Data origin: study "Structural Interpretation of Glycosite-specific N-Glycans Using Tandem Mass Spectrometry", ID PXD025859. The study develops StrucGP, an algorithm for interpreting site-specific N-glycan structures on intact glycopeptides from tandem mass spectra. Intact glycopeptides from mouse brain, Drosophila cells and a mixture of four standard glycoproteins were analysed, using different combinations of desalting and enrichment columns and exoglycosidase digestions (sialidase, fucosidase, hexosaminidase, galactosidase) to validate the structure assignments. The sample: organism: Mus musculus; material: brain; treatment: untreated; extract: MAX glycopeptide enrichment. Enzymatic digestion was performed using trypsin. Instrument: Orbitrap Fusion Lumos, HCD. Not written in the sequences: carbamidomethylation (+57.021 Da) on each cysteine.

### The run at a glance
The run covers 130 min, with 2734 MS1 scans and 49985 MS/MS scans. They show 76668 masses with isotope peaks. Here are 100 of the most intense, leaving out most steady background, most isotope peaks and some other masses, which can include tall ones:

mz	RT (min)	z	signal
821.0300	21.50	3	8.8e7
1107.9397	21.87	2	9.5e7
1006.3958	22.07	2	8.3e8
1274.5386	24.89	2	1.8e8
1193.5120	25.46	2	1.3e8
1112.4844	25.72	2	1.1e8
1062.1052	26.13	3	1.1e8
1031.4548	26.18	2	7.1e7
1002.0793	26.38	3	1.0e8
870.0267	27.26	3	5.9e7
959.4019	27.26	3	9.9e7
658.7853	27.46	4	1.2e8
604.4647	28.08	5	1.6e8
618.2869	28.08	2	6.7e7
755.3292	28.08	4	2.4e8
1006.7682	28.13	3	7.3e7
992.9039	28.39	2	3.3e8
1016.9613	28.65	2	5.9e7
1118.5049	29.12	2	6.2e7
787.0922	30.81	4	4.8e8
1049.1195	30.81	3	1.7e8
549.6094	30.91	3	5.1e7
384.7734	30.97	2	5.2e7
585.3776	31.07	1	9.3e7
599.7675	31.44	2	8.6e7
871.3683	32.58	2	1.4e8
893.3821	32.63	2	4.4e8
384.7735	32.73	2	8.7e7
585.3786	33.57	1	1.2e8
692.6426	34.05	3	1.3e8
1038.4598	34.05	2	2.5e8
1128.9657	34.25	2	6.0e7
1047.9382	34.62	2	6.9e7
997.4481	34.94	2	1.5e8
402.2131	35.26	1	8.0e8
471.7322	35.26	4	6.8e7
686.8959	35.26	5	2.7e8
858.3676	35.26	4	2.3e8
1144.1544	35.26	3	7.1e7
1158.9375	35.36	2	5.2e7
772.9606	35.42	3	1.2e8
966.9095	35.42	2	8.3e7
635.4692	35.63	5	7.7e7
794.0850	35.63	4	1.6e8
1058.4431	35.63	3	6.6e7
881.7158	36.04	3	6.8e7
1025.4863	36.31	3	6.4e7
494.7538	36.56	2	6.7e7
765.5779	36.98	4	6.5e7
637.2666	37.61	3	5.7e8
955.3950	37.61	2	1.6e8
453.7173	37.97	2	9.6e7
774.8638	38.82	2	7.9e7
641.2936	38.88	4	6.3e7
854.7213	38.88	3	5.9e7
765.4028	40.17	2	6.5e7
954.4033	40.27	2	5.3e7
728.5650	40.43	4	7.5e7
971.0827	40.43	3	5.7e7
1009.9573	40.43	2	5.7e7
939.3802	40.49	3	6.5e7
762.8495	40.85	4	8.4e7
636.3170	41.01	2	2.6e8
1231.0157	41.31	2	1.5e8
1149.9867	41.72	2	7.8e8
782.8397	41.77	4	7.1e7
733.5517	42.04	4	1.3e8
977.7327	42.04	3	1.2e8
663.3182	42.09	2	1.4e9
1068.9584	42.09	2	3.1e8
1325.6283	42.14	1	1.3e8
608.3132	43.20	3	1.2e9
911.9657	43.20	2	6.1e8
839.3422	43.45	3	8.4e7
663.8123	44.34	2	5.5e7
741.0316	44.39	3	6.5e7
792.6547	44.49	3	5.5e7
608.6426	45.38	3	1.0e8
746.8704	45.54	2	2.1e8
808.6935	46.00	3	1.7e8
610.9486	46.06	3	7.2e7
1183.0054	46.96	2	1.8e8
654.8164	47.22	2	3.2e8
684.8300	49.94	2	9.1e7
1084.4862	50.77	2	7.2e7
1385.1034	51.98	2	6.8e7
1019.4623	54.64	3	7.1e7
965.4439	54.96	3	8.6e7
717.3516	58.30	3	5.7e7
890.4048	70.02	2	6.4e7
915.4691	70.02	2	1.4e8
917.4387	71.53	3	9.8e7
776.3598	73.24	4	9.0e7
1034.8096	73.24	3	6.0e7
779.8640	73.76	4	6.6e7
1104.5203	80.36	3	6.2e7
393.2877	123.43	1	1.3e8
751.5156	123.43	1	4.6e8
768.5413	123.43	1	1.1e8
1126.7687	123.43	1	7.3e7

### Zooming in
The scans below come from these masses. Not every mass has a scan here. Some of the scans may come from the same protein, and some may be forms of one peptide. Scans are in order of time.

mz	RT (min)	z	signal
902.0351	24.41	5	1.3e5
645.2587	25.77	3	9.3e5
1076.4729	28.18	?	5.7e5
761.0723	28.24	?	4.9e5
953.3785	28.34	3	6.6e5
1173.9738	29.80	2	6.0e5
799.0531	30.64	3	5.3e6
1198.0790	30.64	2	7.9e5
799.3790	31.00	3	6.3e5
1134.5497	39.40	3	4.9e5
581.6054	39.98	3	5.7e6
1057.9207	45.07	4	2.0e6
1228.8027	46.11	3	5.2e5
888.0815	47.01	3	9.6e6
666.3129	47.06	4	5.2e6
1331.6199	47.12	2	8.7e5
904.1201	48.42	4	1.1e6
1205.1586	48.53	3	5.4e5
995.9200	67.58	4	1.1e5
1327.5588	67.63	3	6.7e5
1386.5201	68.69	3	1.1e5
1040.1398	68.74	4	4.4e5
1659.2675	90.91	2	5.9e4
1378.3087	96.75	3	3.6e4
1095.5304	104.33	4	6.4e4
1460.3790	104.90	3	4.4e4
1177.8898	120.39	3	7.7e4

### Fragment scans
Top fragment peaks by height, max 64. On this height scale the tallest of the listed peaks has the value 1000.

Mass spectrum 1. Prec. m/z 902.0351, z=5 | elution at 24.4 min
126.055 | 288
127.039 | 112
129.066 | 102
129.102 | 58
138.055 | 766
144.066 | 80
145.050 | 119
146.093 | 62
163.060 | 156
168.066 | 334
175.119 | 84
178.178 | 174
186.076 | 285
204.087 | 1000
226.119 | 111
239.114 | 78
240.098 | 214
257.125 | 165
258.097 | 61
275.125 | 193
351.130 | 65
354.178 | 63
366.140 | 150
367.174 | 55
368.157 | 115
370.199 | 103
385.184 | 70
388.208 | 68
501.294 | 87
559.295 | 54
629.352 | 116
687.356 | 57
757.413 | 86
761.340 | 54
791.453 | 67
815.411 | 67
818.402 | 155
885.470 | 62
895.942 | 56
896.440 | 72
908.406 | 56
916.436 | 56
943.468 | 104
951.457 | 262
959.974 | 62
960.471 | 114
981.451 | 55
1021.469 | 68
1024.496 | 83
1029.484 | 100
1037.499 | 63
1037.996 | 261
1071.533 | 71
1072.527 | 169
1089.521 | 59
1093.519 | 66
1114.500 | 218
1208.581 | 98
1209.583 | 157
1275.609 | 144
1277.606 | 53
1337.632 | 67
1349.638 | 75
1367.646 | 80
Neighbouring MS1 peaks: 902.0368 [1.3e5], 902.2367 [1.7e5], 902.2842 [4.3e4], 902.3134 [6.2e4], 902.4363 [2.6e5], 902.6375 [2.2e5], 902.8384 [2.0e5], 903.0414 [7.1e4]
What each peak is: 175.119 -> y1, 275.125 -> b2, 354.178 -> int. QQP, 370.199 -> b3-H2O, 385.184 -> int. QQQ, 388.208 -> b3, 501.294 -> b4, 559.295 -> y4, 629.352 -> b5, 687.356 -> y5, 757.413 -> b6, 815.411 -> y6, 885.470 -> b7, 895.942 -> b14^2+, 896.440 -> b14^2+ isotope, 943.468 -> y7, 951.457 -> b15-NH3^2+, 959.974 -> b15^2+, 960.471 -> b15^2+ isotope, 1024.496 -> b16^2+, 1029.484 -> y16-NH3^2+, 1037.996 -> y16^2+, 1072.527 -> y8, 1093.519 -> y17-NH3^2+, 1209.583 -> y9, 1337.632 -> y10
Candidates:
1. HHLLQQQQQQQHQQQQ[+0.9840]QQQPQQQQQQHQ[+0.9840]QQQQQQR | 15%
2. HHLLQQQQQQQ[+0.9840]HQQQQQQQPQQQQQQHQ[+0.9840]QQQQQQR | 10%
3. HHLLQQQQQQ[+0.9840]QHQQQQQQQPQQQQQQHQ[+0.9840]QQQQQQR | 10%
4. HHLLQQQQQQQHQ[+0.9840]QQQQQQPQQQQQQHQ[+0.9840]QQQQQQR | 10%
5. something else | 55%
The peaks do not settle the modification site.
From: TBC1 domain family member 5 (Tbc1d5, Q80XQ2), if the peptide is right

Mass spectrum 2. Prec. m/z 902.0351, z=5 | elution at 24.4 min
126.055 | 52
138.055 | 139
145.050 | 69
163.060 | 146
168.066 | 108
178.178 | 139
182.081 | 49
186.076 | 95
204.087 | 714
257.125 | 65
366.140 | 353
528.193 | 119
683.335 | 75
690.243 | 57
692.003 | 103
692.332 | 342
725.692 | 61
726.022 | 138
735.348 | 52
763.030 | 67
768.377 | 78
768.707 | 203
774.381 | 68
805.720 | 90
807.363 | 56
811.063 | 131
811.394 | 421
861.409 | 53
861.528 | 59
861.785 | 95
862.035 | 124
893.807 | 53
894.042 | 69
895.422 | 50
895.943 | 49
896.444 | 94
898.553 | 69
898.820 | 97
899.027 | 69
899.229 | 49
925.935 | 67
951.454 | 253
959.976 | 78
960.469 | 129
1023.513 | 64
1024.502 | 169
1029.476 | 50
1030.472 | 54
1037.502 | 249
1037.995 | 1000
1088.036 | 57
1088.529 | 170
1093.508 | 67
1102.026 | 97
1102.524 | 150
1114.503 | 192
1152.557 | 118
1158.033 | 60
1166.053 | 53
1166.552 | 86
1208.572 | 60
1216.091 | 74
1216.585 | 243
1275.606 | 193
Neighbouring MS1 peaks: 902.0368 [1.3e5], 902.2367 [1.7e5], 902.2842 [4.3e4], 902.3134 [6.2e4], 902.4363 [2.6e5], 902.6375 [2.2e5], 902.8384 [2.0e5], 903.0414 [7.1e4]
What each peak is: no ion series assigned
Candidates: unassigned

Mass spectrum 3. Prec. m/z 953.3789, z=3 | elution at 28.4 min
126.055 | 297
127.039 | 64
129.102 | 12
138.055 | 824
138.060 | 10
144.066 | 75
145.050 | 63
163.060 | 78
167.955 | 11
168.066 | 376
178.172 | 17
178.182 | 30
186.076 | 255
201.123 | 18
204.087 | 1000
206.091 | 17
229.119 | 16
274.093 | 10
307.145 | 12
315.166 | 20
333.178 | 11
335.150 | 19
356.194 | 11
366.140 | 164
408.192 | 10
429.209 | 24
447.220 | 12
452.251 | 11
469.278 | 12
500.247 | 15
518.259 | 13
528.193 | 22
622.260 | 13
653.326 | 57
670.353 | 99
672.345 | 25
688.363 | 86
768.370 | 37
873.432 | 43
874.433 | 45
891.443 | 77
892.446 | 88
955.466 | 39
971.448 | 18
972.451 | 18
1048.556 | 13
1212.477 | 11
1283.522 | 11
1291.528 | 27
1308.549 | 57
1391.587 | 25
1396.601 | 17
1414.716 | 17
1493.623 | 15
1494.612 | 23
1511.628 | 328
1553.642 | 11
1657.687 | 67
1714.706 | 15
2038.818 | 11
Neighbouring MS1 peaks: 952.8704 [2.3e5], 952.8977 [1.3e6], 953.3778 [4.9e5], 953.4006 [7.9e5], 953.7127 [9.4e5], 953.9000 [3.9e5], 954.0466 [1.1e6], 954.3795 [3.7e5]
What each peak is: 138.055 -> ox HexNAc fragment, 144.066 -> ox HexNAc fragment, 168.066 -> ox HexNAc-2H2O, 186.076 -> ox HexNAc-H2O, 201.123 -> a2, 204.087 -> ox HexNAc, 229.119 -> b2, 335.150 -> y2, 366.140 -> ox HexHexNAc, 528.193 -> ox Hex2HexNAc, 622.260 -> y5, 1308.549 -> Y0, 1511.628 -> Y1, 1657.687 -> Y1+Fuc, 1714.706 -> Y2, 2038.818 -> Y4
Candidates:
1. DLASGENGTECR carrying about 1550 Da of N-glycan of unsettled composition | 90%
From: Isoform 2 of Chondroitin sulfate proteoglycan 5 (Cspg5, Q71M36-2) (or a close relative)

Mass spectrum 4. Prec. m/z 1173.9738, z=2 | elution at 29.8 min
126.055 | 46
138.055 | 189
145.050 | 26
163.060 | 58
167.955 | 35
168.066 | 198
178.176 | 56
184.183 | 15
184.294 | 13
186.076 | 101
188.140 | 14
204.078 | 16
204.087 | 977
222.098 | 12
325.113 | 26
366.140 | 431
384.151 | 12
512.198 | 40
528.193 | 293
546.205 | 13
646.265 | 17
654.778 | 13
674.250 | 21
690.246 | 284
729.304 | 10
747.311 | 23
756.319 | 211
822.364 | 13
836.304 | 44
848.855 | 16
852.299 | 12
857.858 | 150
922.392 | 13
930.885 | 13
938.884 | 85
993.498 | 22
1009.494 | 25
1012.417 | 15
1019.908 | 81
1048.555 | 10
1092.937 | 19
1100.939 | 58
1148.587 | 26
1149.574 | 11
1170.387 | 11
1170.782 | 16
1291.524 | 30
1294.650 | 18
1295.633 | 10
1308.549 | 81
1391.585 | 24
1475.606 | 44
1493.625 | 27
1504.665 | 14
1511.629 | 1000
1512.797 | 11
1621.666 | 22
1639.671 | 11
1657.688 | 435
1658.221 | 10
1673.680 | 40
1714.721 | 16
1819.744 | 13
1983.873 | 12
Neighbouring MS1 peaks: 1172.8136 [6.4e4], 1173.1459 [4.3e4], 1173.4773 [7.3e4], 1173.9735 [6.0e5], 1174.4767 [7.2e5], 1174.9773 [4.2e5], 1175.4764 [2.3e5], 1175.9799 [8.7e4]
What each peak is: no ion series assigned
Candidates: unidentified

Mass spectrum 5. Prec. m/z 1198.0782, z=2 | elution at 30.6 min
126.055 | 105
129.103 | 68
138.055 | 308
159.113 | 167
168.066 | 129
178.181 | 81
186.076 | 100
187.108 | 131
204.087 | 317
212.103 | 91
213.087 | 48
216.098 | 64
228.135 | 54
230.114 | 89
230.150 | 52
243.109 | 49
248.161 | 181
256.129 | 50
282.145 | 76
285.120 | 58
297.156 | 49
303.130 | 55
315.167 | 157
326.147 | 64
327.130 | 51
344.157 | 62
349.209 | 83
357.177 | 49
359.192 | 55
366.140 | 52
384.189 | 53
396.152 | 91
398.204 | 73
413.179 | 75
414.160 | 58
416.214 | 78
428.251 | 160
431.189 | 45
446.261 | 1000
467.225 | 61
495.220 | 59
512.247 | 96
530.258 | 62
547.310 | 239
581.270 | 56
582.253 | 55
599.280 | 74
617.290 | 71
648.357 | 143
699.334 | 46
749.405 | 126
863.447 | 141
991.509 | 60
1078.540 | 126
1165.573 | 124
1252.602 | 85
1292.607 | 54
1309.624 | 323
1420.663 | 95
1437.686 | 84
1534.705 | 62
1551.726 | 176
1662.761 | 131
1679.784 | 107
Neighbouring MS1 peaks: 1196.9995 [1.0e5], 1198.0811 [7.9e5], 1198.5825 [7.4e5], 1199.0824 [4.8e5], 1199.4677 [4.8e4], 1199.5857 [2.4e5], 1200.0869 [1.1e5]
What each peak is: 129.103 -> y1-H2O, 159.113 -> a2, 187.108 -> b2, 212.103 -> int. QT-H2O, 216.098 -> int. TN, 228.135 -> int. VQ, 230.114 -> int. QT, 230.150 -> y2-H2O, 243.109 -> int. QN, 248.161 -> y2, 285.120 -> int. TNS-H2O, 297.156 -> b3-H2O, 303.130 -> int. TNS, 315.167 -> b3, 326.147 -> int. QTN-H2O, 344.157 -> int. QTN, 349.209 -> y3, 398.204 -> b4-H2O, 416.214 -> b4, 428.251 -> y4-H2O, 431.189 -> int. QTNS, 446.261 -> y4, 512.247 -> b5-H2O, 530.258 -> b5, 547.310 -> y5, 599.280 -> b6-H2O, 617.290 -> b6, 648.357 -> y6, 699.334 -> b7-NH3, 749.405 -> y7, 863.447 -> y8, 991.509 -> y9, 1078.540 -> y10, 1165.573 -> y11, 1252.602 -> y12, 1292.607 -> y13-NH3, 1309.624 -> y13, 1420.663 -> y14-NH3, 1437.686 -> y14, 1534.705 -> y15-NH3, 1551.726 -> y15, 1662.761 -> y16-NH3, 1679.784 -> y16
Candidates:
1. SVQTNSVQNQGSSSQNTTTPTTK | 99%
From: Inverted formin-2 (Inf2, Q0GNC1)

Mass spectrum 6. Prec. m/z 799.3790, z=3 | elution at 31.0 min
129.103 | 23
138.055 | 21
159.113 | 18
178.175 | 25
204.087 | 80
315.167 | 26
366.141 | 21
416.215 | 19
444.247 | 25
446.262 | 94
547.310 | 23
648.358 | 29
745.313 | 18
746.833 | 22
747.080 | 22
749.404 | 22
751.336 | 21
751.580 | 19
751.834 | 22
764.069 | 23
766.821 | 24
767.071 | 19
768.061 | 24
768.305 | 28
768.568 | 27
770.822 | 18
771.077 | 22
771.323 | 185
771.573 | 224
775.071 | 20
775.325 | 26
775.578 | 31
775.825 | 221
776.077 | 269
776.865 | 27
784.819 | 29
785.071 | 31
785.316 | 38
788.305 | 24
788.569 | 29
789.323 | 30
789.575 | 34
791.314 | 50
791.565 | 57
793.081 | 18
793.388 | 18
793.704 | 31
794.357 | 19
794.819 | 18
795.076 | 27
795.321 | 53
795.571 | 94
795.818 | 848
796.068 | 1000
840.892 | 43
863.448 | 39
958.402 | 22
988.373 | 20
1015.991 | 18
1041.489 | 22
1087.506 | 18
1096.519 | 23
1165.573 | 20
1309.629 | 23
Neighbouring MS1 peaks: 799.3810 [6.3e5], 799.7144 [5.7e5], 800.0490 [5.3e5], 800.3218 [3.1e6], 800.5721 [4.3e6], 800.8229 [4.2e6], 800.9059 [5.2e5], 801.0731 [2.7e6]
What each peak is: 129.103 -> y1-H2O, 159.113 -> a2, 315.167 -> b3, 416.215 -> b4, 446.262 -> y4, 547.310 -> y5, 648.358 -> y6, 749.404 -> y7, 776.865 -> y15^2+, 793.704 -> parent-NH3^3+, 840.892 -> y16^2+, 863.448 -> y8, 1041.489 -> y20^2+, 1087.506 -> b10, 1096.519 -> y21-H2O^2+, 1165.573 -> y11, 1309.629 -> y13
Candidates:
1. SVQTNSVQN[+0.9840]QGSSSQNTTTPTTK | 45%
2. SVQTNSVQNQ[+0.9840]GSSSQNTTTPTTK | 25%
3. SVQTNSVQ[+0.9840]NQGSSSQNTTTPTTK | 10%
4. SVQTN[+0.9840]SVQNQGSSSQNTTTPTTK | 5%
The peaks do not settle the modification site.
From: Inverted formin-2 (Inf2, Q0GNC1)

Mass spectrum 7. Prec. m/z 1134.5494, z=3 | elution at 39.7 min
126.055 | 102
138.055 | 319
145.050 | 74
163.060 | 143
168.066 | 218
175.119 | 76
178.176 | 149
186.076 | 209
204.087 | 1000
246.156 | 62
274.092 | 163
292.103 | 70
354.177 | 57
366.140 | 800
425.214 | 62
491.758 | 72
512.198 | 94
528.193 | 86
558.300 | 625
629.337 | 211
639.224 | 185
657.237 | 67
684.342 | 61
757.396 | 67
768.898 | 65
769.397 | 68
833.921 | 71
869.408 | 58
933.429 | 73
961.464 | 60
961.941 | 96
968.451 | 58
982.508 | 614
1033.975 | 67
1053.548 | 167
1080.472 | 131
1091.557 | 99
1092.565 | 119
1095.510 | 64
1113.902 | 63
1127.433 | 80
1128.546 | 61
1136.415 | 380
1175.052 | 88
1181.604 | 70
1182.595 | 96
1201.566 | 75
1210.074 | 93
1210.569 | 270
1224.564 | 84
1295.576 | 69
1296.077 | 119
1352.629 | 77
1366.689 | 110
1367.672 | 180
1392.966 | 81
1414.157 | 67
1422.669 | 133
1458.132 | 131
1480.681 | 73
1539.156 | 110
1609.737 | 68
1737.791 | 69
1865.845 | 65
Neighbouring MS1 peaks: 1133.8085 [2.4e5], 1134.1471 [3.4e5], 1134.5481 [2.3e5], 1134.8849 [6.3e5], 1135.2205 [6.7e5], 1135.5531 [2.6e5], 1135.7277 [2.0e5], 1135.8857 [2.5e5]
What each peak is: 961.464 -> y19^2+, 982.508 -> b9, 1095.510 -> y10, 1128.546 -> parent-H2O^3+, 1201.566 -> y24-H2O^2+, 1210.569 -> y24^2+, 1366.689 -> b13-NH3
Candidates:
1. QDLQSSPLLNSSIPGPSPNTSVSEM[+15.9949]KSASGQNK | 60%
2. something else | 40%
From: LEK1 (Cenpf, Q155P7), if the peptide is right

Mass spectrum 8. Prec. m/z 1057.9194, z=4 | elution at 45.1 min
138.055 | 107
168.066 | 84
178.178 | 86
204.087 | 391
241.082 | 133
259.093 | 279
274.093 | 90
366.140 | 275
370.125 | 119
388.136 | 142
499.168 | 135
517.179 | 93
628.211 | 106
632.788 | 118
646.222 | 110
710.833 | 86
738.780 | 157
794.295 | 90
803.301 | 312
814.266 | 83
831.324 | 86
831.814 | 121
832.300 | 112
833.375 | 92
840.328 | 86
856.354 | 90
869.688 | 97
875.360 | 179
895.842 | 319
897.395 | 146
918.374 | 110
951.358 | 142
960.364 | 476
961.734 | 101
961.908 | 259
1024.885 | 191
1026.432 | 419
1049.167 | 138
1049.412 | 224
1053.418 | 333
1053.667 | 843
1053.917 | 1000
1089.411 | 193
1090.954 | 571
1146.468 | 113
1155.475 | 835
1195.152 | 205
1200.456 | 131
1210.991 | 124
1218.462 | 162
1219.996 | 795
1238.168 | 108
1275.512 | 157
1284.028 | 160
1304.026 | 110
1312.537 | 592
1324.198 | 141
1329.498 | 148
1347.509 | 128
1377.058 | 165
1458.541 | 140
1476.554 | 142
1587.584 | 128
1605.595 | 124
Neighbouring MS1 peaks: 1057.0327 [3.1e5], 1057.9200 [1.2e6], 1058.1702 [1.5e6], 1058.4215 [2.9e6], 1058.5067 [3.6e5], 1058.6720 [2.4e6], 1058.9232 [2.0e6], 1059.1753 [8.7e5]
What each peak is: 241.082 -> b2-H2O, 259.093 -> b2, 370.125 -> b3-H2O, 388.136 -> b3, 499.168 -> b4-H2O, 517.179 -> b4, 628.211 -> b5-H2O, 632.788 -> y12^2+, 646.222 -> b5, 710.833 -> y14^2+, 738.780 -> b12^2+, 794.295 -> b13-H2O^2+, 803.301 -> b13^2+, 831.814 -> b14^2+, 856.354 -> y23^3+, 875.360 -> y24^3+, 895.842 -> b15^2+, 897.395 -> y17^2+, 918.374 -> y25^3+, 951.358 -> b16-H2O^2+, 961.908 -> y18^2+, 1024.885 -> b17^2+, 1026.432 -> y19^2+, 1053.418 -> parent-H2O^4+, 1053.667 -> parent-NH3^4+, 1053.917 -> parent-NH3^4+ isotope, 1090.954 -> y20^2+, 1146.468 -> y21-H2O^2+, 1155.475 -> y21^2+, 1195.152 -> y32^3+, 1200.456 -> b10-H2O, 1210.991 -> y22-H2O^2+, 1218.462 -> b10, 1219.996 -> y22^2+, 1238.168 -> y33^3+, 1275.512 -> y23-NH3^2+, 1284.028 -> y23^2+, 1304.026 -> y24-NH3^2+, 1312.537 -> y24^2+, 1324.198 -> y35^3+, 1329.498 -> b11-H2O, 1347.509 -> b11, 1377.058 -> y25^2+, 1458.541 -> b12-H2O, 1476.554 -> b12, 1587.584 -> b13-H2O, 1605.595 -> b13
Candidates:
1. EEEEEGEKEEEEEGQEEEEEEDEGVKSDQAEEGGSEK | 99%
From: Neurofilament medium polypeptide (Nefm, P08553)

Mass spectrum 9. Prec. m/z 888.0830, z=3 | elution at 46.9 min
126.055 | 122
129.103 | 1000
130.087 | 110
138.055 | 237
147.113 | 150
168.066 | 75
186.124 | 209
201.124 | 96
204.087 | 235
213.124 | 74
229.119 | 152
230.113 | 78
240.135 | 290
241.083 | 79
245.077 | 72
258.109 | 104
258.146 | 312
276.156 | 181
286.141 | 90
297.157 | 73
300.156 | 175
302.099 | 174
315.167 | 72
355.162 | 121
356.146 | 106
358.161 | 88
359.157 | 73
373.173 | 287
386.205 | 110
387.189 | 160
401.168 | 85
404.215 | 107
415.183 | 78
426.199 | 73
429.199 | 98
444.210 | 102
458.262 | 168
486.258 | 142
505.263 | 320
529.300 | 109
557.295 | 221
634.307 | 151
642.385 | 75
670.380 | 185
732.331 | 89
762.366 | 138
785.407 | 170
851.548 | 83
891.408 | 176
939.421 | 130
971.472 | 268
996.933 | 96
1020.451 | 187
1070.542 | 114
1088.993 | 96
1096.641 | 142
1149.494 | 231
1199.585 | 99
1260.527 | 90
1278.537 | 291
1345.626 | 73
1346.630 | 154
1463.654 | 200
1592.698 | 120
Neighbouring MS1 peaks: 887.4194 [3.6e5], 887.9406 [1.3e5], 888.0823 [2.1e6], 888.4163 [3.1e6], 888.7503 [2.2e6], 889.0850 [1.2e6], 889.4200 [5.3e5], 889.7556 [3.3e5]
What each peak is: 129.103 -> y1-H2O, 130.087 -> y1-NH3, 147.113 -> y1, 186.124 -> int. GK, 201.124 -> int. DI-CO, 229.119 -> int. DI, 230.113 -> int. TQ, 240.135 -> b2-H2O, 245.077 -> int. ED, 258.109 -> int. EQ, 258.146 -> b2, 276.156 -> y2, 286.141 -> int. IN[+0.9840]G, 297.157 -> int. EGK-H2O, 300.156 -> int. DIA, 302.099 -> int. N[+0.9840]GE, 315.167 -> int. EGK, 355.162 -> b3-H2O, 356.146 -> b3-NH3, 358.161 -> int. EDI, 359.157 -> int. QET, 373.173 -> b3, 386.205 -> y3-H2O, 387.189 -> y3-NH3, 401.168 -> int. N[+0.9840]GEV, 404.215 -> y3, 415.183 -> int. IN[+0.9840]GE, 429.199 -> int. EDIA, 444.210 -> int. EGKE, 458.262 -> a4, 486.258 -> b4, 505.263 -> y4, 529.300 -> a5, 557.295 -> b5, 634.307 -> y5, 642.385 -> a6, 670.380 -> b6, 732.331 -> y12^2+, 762.366 -> y6, 785.407 -> b7, 891.408 -> y7, 939.421 -> y16^2+, 971.472 -> b9, 996.933 -> y17^2+, 1020.451 -> y8, 1070.542 -> b10, 1088.993 -> y19^2+, 1149.494 -> y9, 1199.585 -> b11, 1260.527 -> y10-H2O, 1278.537 -> y10, 1463.654 -> y12, 1592.698 -> y13
Candidates:
1. KEDIAIN[+0.9840]GEVEGKEEEEQETQEK | 99%
From: Neurofilament medium polypeptide (Nefm, P08553)

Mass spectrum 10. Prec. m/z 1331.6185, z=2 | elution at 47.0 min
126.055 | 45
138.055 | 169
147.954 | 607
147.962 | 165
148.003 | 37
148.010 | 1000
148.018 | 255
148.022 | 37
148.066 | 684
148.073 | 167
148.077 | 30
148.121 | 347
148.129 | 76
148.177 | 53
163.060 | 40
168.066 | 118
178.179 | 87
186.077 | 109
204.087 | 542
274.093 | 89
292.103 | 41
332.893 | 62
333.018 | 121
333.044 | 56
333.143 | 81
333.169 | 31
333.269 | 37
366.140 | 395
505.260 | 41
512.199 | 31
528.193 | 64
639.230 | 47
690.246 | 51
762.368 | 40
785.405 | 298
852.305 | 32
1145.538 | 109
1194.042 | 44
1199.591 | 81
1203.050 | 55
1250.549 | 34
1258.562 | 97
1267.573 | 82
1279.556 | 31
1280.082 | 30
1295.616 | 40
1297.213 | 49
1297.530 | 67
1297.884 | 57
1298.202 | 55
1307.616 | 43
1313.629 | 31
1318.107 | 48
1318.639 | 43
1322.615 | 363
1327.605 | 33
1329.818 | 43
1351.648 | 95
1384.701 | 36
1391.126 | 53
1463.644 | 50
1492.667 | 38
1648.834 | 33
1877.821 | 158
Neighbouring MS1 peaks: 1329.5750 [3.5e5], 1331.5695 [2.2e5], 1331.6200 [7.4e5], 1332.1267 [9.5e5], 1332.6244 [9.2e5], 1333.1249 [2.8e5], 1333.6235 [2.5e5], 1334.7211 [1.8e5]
Same neutral mass as scan 9, in a different charge state and at about the same time. The peaks in common include scan 9's b7, b11, y4, y6 and y12.
What each peak is: 505.260 -> y4, 762.368 -> y6, 785.405 -> b7, 1145.538 -> y20^2+, 1194.042 -> b21^2+, 1199.591 -> b11, 1203.050 -> y21^2+, 1258.562 -> b22^2+, 1267.573 -> y22^2+, 1322.615 -> parent-H2O^2+, 1384.701 -> b13, 1463.644 -> y12, 1877.821 -> y16
Candidates:
1. KEDIAIN[+0.9840]GEVEGKEEEEQETQEK | 90%
From: Neurofilament medium polypeptide (Nefm, P08553)

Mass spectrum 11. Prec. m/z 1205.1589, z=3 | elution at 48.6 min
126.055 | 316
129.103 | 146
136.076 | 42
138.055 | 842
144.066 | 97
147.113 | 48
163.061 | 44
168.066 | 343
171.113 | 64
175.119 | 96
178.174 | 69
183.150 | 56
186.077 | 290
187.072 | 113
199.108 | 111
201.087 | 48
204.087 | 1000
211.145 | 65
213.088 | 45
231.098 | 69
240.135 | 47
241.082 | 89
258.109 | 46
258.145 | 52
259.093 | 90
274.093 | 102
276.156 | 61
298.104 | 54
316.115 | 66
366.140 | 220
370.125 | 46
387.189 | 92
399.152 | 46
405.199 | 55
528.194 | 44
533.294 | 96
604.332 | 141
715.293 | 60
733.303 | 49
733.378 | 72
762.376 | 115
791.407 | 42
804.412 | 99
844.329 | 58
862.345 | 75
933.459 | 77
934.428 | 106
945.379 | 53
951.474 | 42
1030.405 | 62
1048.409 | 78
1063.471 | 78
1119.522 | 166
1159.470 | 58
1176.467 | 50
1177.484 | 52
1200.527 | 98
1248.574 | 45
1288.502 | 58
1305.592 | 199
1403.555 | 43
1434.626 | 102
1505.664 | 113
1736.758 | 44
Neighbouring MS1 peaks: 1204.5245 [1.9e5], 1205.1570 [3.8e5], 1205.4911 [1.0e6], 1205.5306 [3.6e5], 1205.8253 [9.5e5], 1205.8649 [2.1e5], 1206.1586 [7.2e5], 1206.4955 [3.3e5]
What each peak is: 129.103 -> y1-H2O, 147.113 -> y1, 187.072 -> b2, 258.109 -> int. AEG, 258.145 -> y2-H2O, 276.156 -> y2, 298.104 -> int. EGE-H2O, 316.115 -> int. EGE, 387.189 -> y3-H2O, 405.199 -> y3, 533.294 -> y4, 604.332 -> y5, 715.293 -> b7-H2O, 733.303 -> b7, 733.378 -> y6, 804.412 -> y7, 844.329 -> b8-H2O, 862.345 -> b8, 933.459 -> y8, 1030.405 -> b10-H2O, 1048.409 -> b10, 1119.522 -> y10, 1176.467 -> b11, 1248.574 -> y11, 1305.592 -> y12, 1434.626 -> y13, 1505.664 -> y14
Candidates:
1. EGSSEKDEGEQEEEEGETEAEGEGEEAEAKEEK | 99%
From: Neurofilament medium polypeptide (Nefm, P08553)

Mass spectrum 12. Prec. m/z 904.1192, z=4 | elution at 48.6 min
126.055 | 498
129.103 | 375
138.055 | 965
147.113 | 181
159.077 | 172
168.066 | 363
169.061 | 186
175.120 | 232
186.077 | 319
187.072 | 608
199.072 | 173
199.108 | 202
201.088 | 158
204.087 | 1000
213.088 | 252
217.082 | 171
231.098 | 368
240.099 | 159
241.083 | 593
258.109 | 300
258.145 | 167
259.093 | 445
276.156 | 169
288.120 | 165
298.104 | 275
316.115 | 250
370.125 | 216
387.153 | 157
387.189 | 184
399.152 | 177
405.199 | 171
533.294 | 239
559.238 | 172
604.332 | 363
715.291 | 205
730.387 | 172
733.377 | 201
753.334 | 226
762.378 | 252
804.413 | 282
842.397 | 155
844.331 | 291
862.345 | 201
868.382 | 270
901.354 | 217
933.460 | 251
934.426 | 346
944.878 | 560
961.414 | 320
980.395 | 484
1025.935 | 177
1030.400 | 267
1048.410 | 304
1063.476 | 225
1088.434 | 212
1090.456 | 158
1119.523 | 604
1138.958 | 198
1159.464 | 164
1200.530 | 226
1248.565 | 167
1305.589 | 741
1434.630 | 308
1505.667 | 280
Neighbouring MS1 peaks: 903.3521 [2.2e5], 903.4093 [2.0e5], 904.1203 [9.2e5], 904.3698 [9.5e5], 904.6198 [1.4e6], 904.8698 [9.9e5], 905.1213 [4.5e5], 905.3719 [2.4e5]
Same neutral mass as scan 11, at another charge and at about the same time. The peaks in common include that scan's y6, y7, y8, y10, y11, y12, y13 and y14.
What each peak is: 129.103 -> y1-H2O, 147.113 -> y1, 159.077 -> a2, 169.061 -> b2-H2O, 187.072 -> b2, 199.072 -> int. SE-H2O, 201.088 -> int. EA, 213.088 -> int. ET-H2O, 217.082 -> int. SE, 231.098 -> int. ET, 240.099 -> int. EQ-H2O, 241.083 -> int. EE-H2O, 258.109 -> int. EQ, 258.145 -> y2-H2O, 259.093 -> int. EE, 276.156 -> y2, 288.120 -> int. GET, 298.104 -> int. EGE-H2O, 316.115 -> int. EGE, 387.153 -> int. EQE, 387.189 -> y3-H2O, 405.199 -> y3, 533.294 -> y4, 604.332 -> y5, 715.291 -> b7-H2O, 733.377 -> y6, 753.334 -> y14^2+, 804.413 -> y7, 844.331 -> b8-H2O, 862.345 -> b8, 868.382 -> y16^2+, 901.354 -> b9-H2O, 933.460 -> y8, 961.414 -> y18^2+, 1025.935 -> y19^2+, 1030.400 -> b10-H2O, 1048.410 -> b10, 1090.456 -> y20^2+, 1119.523 -> y10, 1248.565 -> y11, 1305.589 -> y12, 1434.630 -> y13, 1505.667 -> y14
Candidates:
1. EGSSEKDEGEQEEEEGETEAEGEGEEAEAKEEK | 99%
From: Neurofilament medium polypeptide (Nefm, P08553)

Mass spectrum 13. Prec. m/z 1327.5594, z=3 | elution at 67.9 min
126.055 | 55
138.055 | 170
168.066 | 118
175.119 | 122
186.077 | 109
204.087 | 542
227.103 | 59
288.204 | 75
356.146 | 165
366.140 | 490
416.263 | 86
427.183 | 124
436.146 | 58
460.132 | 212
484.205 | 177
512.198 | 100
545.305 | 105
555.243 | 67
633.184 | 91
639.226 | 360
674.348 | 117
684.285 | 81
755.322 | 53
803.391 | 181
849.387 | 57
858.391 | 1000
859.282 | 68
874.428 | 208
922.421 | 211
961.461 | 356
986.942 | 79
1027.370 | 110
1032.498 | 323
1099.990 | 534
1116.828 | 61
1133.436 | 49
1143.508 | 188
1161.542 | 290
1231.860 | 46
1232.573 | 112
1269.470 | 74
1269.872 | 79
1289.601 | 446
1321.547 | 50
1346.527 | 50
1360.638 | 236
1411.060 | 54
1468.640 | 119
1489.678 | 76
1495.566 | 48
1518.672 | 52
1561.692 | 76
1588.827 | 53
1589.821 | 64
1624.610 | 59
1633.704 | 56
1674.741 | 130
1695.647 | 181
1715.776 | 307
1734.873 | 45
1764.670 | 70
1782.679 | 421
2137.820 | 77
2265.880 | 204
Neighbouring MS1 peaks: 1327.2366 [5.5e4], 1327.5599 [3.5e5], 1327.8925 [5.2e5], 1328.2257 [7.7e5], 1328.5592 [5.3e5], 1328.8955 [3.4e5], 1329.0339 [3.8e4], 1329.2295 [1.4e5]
What each peak is: 175.119 -> y1, 227.103 -> int. PE, 288.204 -> y2, 356.146 -> int. PEE, 416.263 -> y3, 427.183 -> int. PEEA, 484.205 -> int. PEEQ, 545.305 -> y4, 555.243 -> int. PEEAGA, 633.184 -> b6, 674.348 -> y5, 803.391 -> y6, 849.387 -> y16-H2O^2+, 858.391 -> y16^2+, 859.282 -> b8, 874.428 -> y7, 922.421 -> y17^2+, 961.461 -> y8, 986.942 -> y18^2+, 1027.370 -> b10-H2O, 1032.498 -> y9, 1099.990 -> y20^2+, 1133.436 -> b21^2+, 1143.508 -> y21^2+, 1161.542 -> y10, 1232.573 -> y11, 1269.470 -> b12, 1269.872 -> y36^3+, 1289.601 -> y12, 1321.547 -> parent-H2O^3+, 1346.527 -> b25^2+, 1360.638 -> y13, 1468.640 -> y27^2+, 1489.678 -> y14, 1495.566 -> b14, 1561.692 -> y29^2+, 1624.610 -> b15, 1674.741 -> y31^2+, 1695.647 -> b16, 1715.776 -> y16, 1764.670 -> b17-H2O, 1782.679 -> b17, 2137.820 -> b20, 2265.880 -> b21
Candidates:
1. [+42.0106]-MDGDGDPESVSHPEEASPEEQPEEAGAEASAEEEQLR | 99%
From: F-box only protein 2 (Fbxo2, Q80UW2)

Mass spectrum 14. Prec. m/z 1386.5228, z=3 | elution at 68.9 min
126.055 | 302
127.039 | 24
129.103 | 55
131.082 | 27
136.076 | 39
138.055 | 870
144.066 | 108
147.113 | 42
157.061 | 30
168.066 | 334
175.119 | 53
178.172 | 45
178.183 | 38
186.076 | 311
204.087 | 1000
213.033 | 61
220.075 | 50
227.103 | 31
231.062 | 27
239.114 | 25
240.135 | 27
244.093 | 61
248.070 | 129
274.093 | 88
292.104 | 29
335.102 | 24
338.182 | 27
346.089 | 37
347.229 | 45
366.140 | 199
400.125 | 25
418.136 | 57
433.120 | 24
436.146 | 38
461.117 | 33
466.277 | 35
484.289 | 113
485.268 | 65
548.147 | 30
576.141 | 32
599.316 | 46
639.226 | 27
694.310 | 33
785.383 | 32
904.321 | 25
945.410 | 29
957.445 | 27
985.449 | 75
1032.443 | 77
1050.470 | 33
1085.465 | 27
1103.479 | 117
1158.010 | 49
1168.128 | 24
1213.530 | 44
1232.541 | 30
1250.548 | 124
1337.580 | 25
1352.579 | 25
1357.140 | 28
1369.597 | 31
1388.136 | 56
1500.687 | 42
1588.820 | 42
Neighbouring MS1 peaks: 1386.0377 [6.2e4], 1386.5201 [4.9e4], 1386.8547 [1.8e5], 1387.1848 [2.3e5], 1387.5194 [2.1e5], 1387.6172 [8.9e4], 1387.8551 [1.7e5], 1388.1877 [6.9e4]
What each peak is: 129.103 -> y1-H2O, 147.113 -> y1, 220.075 -> a2, 248.070 -> b2, 335.102 -> b3, 338.182 -> int. HTV, 346.089 -> int. DDD, 347.229 -> y3, 433.120 -> int. SDDD, 461.117 -> int. DDDD, 466.277 -> y4-H2O, 484.289 -> y4, 599.316 -> y5, 694.310 -> y12^2+, 785.383 -> y7, 945.410 -> y8, 985.449 -> y17^2+, 1032.443 -> y9, 1085.465 -> y10-H2O, 1103.479 -> y10, 1158.010 -> y20^2+, 1213.530 -> y21-NH3^2+, 1232.541 -> y11-H2O, 1250.548 -> y11, 1369.597 -> y12-H2O, 1500.687 -> y13
Candidates:
1. SCSDDDDDDDDDDTEQSEEGPEWLHFASCGEDHTVK | 90%
From: Elongator complex protein 2 (Elp2, Q91WG4)

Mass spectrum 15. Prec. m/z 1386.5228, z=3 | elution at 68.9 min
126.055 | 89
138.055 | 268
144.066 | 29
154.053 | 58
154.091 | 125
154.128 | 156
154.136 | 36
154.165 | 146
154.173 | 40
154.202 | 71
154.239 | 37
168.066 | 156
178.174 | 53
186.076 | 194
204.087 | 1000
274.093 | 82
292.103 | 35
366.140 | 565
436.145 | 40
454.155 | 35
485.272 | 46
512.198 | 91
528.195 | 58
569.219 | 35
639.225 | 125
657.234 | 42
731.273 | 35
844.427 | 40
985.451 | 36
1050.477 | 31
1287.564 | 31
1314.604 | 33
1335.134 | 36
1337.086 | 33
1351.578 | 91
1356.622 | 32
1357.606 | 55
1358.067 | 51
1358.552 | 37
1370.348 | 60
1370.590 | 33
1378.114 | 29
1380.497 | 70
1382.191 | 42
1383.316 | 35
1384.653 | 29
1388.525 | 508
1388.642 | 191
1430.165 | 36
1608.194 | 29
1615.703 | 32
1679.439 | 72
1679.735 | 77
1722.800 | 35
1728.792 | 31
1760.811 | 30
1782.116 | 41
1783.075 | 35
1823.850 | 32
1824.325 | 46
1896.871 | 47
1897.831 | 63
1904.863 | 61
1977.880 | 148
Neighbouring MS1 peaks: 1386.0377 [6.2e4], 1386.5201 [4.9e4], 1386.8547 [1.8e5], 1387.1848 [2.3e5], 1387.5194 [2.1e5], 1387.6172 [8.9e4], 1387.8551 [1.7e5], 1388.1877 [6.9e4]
What each peak is: 985.451 -> y17^2+, 1337.086 -> y23^2+, 1370.348 -> b12, 1370.590 -> y12-NH3, 1380.497 -> parent-H2O^3+
Candidates:
1. SCSDDDDDDDDDDTEQSEEGPEWLHFASCGEDHTVK | 60%
2. something else | 40%
From: Elongator complex protein 2 (Elp2, Q91WG4), if the peptide is right

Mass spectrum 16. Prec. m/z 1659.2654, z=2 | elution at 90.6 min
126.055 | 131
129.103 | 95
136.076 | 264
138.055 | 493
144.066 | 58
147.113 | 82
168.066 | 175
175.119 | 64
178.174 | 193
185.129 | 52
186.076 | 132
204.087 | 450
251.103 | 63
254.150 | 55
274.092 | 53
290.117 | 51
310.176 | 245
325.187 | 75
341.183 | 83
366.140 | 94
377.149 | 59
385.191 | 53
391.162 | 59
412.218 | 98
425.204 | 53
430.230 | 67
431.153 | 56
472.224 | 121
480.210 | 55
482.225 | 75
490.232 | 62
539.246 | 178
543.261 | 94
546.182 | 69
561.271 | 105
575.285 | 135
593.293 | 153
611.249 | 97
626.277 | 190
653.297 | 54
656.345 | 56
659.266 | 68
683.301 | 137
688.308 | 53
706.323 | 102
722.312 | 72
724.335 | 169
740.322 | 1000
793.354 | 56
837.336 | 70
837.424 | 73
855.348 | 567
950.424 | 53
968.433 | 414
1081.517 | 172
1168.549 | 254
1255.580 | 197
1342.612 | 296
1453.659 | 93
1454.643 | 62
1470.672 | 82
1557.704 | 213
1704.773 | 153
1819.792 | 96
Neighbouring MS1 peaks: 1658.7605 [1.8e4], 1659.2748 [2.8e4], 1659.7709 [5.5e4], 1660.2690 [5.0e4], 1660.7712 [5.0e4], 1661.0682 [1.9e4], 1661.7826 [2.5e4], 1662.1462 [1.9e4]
What each peak is: 129.103 -> y1-H2O, 136.076 -> Y immonium, 147.113 -> y1, 185.129 -> b2, 251.103 -> int. YS, 290.117 -> int. SAM, 310.176 -> y2, 377.149 -> int. SSAM, 425.204 -> y3, 482.225 -> y4, 539.246 -> y5, 575.285 -> b6-H2O, 593.293 -> b6, 626.277 -> y6, 683.301 -> y7, 706.323 -> b7-H2O, 722.312 -> y8-H2O, 724.335 -> b7, 740.322 -> y8, 837.336 -> y9-H2O, 837.424 -> b8, 855.348 -> y9, 950.424 -> y10-H2O, 968.433 -> y10, 1081.517 -> y11, 1168.549 -> y12, 1255.580 -> y13, 1342.612 -> y14, 1470.672 -> y15, 1557.704 -> y16, 1704.773 -> y17, 1819.792 -> y18
Candidates:
1. LAYSSAMLSSAESSLDFSQSSSLLN[+0.9840]GGSGGDYK | 99%
From: Neurofilament medium polypeptide (Nefm, P08553)

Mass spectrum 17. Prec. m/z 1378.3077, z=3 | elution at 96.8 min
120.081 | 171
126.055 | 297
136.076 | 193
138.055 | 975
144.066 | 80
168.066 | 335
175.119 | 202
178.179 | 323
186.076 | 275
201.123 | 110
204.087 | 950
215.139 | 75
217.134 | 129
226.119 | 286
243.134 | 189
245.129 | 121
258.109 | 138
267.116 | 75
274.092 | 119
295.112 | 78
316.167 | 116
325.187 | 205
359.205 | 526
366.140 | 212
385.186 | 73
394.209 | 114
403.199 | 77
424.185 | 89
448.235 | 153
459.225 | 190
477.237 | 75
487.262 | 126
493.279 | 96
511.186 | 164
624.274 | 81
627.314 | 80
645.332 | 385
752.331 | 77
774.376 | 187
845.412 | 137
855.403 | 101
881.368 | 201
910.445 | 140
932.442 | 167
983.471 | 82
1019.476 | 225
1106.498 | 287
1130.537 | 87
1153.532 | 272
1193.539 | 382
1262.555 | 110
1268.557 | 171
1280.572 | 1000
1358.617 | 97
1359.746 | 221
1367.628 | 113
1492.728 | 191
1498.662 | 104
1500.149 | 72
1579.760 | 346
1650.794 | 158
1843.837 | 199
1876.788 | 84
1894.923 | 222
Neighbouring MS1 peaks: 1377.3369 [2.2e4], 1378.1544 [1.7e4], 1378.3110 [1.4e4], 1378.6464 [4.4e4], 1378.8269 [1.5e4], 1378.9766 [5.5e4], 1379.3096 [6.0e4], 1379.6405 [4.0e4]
What each peak is: 120.081 -> F immonium, 136.076 -> Y immonium, 175.119 -> y1, 201.123 -> int. SL, 217.134 -> int. PF-CO, 226.119 -> int. QP, 245.129 -> int. PF, 258.109 -> int. QE, 267.116 -> a2, 295.112 -> b2, 316.167 -> int. PFA, 359.205 -> y3, 385.186 -> int. NAAQ, 403.199 -> int. PFAS, 487.262 -> y4, 511.186 -> b4, 624.274 -> b5, 645.332 -> y6, 752.331 -> b6, 774.376 -> y7, 845.412 -> y8, 881.368 -> b7, 932.442 -> y9, 1019.476 -> y10, 1193.539 -> y12, 1262.555 -> y13-H2O, 1280.572 -> y13, 1492.728 -> y15, 1579.760 -> y16, 1650.794 -> y17, 1894.923 -> y19
Candidates:
1. MYTDIQEPMLNAAQEQFGGNPFASLVSSSSSAEGTQPSR | 99%
From: Ubiquilin-1 (Ubqln1, Q8R317)

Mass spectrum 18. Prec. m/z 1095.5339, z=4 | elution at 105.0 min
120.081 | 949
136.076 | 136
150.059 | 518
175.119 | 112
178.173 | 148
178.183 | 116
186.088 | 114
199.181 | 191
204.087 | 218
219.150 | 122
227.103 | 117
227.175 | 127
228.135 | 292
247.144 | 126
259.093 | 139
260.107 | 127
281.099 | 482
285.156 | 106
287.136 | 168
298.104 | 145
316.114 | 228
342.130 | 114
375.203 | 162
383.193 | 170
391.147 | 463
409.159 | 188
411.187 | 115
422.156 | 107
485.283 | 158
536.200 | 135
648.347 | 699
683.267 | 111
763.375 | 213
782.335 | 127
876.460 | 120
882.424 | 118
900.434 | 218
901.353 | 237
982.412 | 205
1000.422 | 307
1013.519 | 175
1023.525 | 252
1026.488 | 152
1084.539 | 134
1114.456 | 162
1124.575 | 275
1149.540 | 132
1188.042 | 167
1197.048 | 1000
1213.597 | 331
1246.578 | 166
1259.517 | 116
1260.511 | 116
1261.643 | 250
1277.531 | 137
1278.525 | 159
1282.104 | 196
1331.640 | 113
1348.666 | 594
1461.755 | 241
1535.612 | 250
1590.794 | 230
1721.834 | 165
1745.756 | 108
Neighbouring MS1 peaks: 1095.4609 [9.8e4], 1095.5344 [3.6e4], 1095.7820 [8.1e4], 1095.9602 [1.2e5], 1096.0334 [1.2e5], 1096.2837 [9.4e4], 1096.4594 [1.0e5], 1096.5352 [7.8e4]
What each peak is: 120.081 -> F immonium, 136.076 -> Y immonium, 175.119 -> y1, 186.088 -> int. GQ, 199.181 -> a2, 227.103 -> int. PE, 227.175 -> b2, 228.135 -> int. QV, 285.156 -> int. GQV, 287.136 -> int. TGQ, 342.130 -> int. PED, 485.283 -> y5, 648.347 -> y6, 763.375 -> y7, 876.460 -> y8, 882.424 -> b8-H2O, 900.434 -> b8, 1013.519 -> b9, 1023.525 -> y9, 1026.488 -> y18^2+, 1124.575 -> y10, 1188.042 -> y21-H2O^2+, 1197.048 -> y21^2+, 1213.597 -> b11, 1246.578 -> y22^2+, 1261.643 -> y11, 1282.104 -> y23^2+, 1331.640 -> y24^2+, 1348.666 -> y12, 1461.755 -> y13, 1590.794 -> y14, 1721.834 -> y15
Candidates:
1. LLSENEDVLAEFATGQVAVPEDGSWMEISHTFIDYGPGVR | 99%
From: F-box only protein 2 (Fbxo2, Q80UW2)

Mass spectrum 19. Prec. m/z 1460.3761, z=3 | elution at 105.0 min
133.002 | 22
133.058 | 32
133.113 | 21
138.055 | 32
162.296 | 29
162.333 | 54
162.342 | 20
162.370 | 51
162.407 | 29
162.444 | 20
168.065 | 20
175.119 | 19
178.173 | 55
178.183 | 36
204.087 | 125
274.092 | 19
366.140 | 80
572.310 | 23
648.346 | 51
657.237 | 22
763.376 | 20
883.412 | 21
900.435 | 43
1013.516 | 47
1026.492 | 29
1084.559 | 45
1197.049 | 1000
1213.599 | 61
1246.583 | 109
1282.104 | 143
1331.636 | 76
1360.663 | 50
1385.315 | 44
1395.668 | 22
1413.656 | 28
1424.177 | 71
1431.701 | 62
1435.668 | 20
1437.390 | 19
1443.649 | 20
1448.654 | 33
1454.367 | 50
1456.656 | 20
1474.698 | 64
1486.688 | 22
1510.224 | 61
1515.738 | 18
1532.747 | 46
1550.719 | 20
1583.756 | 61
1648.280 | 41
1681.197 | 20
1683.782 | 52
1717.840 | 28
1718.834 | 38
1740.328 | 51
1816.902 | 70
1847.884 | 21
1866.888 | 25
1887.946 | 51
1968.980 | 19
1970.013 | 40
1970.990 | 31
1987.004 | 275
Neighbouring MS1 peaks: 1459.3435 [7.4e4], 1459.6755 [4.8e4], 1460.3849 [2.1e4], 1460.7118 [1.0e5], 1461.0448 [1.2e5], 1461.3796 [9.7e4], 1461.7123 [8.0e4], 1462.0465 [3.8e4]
The same neutral mass as scan 18, in a different charge state and at about the same time. Shared peaks include that scan's y1, y6, y7, y18^2+, y21^2+, y22^2+, y23^2+ and y24^2+.
What each peak is: 175.119 -> y1, 648.346 -> y6, 763.376 -> y7, 883.412 -> b8-NH3, 900.435 -> b8, 1013.516 -> b9, 1026.492 -> y18^2+, 1084.559 -> b10, 1197.049 -> y21^2+, 1213.599 -> b11, 1246.583 -> y22^2+, 1282.104 -> y23^2+, 1331.636 -> y24^2+, 1360.663 -> b12, 1395.668 -> y25^2+, 1424.177 -> y26^2+, 1431.701 -> b13, 1454.367 -> parent-H2O^3+, 1474.698 -> y27^2+, 1510.224 -> y28^2+, 1515.738 -> b14-NH3, 1532.747 -> b14, 1583.756 -> y29^2+, 1648.280 -> y30^2+, 1683.782 -> y31^2+, 1717.840 -> b16, 1718.834 -> b16 isotope, 1740.328 -> y32^2+, 1816.902 -> b17, 1887.946 -> b18, 1968.980 -> b19-H2O, 1987.004 -> b19
Candidates:
1. LLSENEDVLAEFATGQVAVPEDGSWMEISHTFIDYGPGVR | 90%
From: F-box only protein 2 (Fbxo2, Q80UW2)

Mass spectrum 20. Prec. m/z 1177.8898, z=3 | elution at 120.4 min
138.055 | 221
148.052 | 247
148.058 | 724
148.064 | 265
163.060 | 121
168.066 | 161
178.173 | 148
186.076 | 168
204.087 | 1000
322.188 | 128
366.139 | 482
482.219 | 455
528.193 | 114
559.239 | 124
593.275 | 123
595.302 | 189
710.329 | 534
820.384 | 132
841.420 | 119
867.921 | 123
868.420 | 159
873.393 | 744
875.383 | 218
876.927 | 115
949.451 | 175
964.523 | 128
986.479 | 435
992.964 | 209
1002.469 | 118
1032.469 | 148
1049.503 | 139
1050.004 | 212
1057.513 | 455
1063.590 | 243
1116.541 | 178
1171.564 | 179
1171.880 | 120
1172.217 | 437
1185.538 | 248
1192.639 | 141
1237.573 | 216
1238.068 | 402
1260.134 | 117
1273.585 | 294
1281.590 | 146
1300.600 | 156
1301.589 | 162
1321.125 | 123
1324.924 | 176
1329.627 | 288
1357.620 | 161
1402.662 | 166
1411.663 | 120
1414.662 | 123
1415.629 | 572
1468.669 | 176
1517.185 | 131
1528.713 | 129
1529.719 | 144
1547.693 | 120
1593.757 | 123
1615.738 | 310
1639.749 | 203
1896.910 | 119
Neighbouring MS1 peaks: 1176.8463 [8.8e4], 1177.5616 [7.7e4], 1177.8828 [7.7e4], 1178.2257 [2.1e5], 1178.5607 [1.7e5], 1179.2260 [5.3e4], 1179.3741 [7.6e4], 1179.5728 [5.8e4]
What each peak is: no ion series assigned
Candidates: unknown

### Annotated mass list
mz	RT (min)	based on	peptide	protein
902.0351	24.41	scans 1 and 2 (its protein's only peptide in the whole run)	HHLLQQQQQQQHQQQQ[+0.9840]QQQPQQQQQQHQ[+0.9840]QQQQQQR (only a guess)	Tbc1d5, if the peptide is right (rests on one peptide)
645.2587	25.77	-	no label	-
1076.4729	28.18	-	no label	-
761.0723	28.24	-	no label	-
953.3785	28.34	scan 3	DLASGENGTECR carrying about 1550 Da of N-glycan of unsettled composition	Cspg5 (or a close relative)
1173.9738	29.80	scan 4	no label	-
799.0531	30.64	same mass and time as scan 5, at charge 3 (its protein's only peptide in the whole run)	SVQTNSVQNQGSSSQNTTTPTTK	Inf2 (rests on one peptide)
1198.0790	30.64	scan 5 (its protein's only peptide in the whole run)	SVQTNSVQNQGSSSQNTTTPTTK	Inf2 (rests on one peptide)
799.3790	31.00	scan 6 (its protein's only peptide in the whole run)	SVQTNSVQN[+0.9840]QGSSSQNTTTPTTK (site uncertain)	Inf2 (rests on one peptide)
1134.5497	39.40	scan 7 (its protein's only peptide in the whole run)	QDLQSSPLLNSSIPGPSPNTSVSEM[+15.9949]KSASGQNK (uncertain)	Cenpf, if the peptide is right (rests on one peptide)
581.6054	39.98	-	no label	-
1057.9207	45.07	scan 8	EEEEEGEKEEEEEGQEEEEEEDEGVKSDQAEEGGSEK	Nefm
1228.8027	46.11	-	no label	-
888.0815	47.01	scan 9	KEDIAIN[+0.9840]GEVEGKEEEEQETQEK	Nefm
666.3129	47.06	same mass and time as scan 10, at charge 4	KEDIAIN[+0.9840]GEVEGKEEEEQETQEK	Nefm
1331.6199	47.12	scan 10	KEDIAIN[+0.9840]GEVEGKEEEEQETQEK	Nefm
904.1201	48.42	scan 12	EGSSEKDEGEQEEEEGETEAEGEGEEAEAKEEK	Nefm
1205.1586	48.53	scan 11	EGSSEKDEGEQEEEEGETEAEGEGEEAEAKEEK	Nefm
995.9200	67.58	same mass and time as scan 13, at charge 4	[+42.0106]-MDGDGDPESVSHPEEASPEEQPEEAGAEASAEEEQLR	Fbxo2
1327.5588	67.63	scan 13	[+42.0106]-MDGDGDPESVSHPEEASPEEQPEEAGAEASAEEEQLR	Fbxo2
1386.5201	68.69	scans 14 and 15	SCSDDDDDDDDDDTEQSEEGPEWLHFASCGEDHTVK	Elp2
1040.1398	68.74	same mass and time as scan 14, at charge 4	SCSDDDDDDDDDDTEQSEEGPEWLHFASCGEDHTVK	Elp2
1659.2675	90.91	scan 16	LAYSSAMLSSAESSLDFSQSSSLLN[+0.9840]GGSGGDYK	Nefm
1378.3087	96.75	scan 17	MYTDIQEPMLNAAQEQFGGNPFASLVSSSSSAEGTQPSR	Ubqln1
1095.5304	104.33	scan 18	LLSENEDVLAEFATGQVAVPEDGSWMEISHTFIDYGPGVR	Fbxo2
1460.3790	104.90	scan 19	LLSENEDVLAEFATGQVAVPEDGSWMEISHTFIDYGPGVR	Fbxo2
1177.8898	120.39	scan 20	no label	-

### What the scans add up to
- Scans 8, 9, 10, 11, 12 and 16: 4 peptides of Neurofilament medium polypeptide (Nefm, P08553). These scans cover residues 61-93, 511-580 and 729-751 of its 848 residues.
- Scans 13, 18 and 19: 2 peptides of F-box only protein 2 (Fbxo2, Q80UW2). These scans cover residues 1-37 and 227-266 of its 297 residues.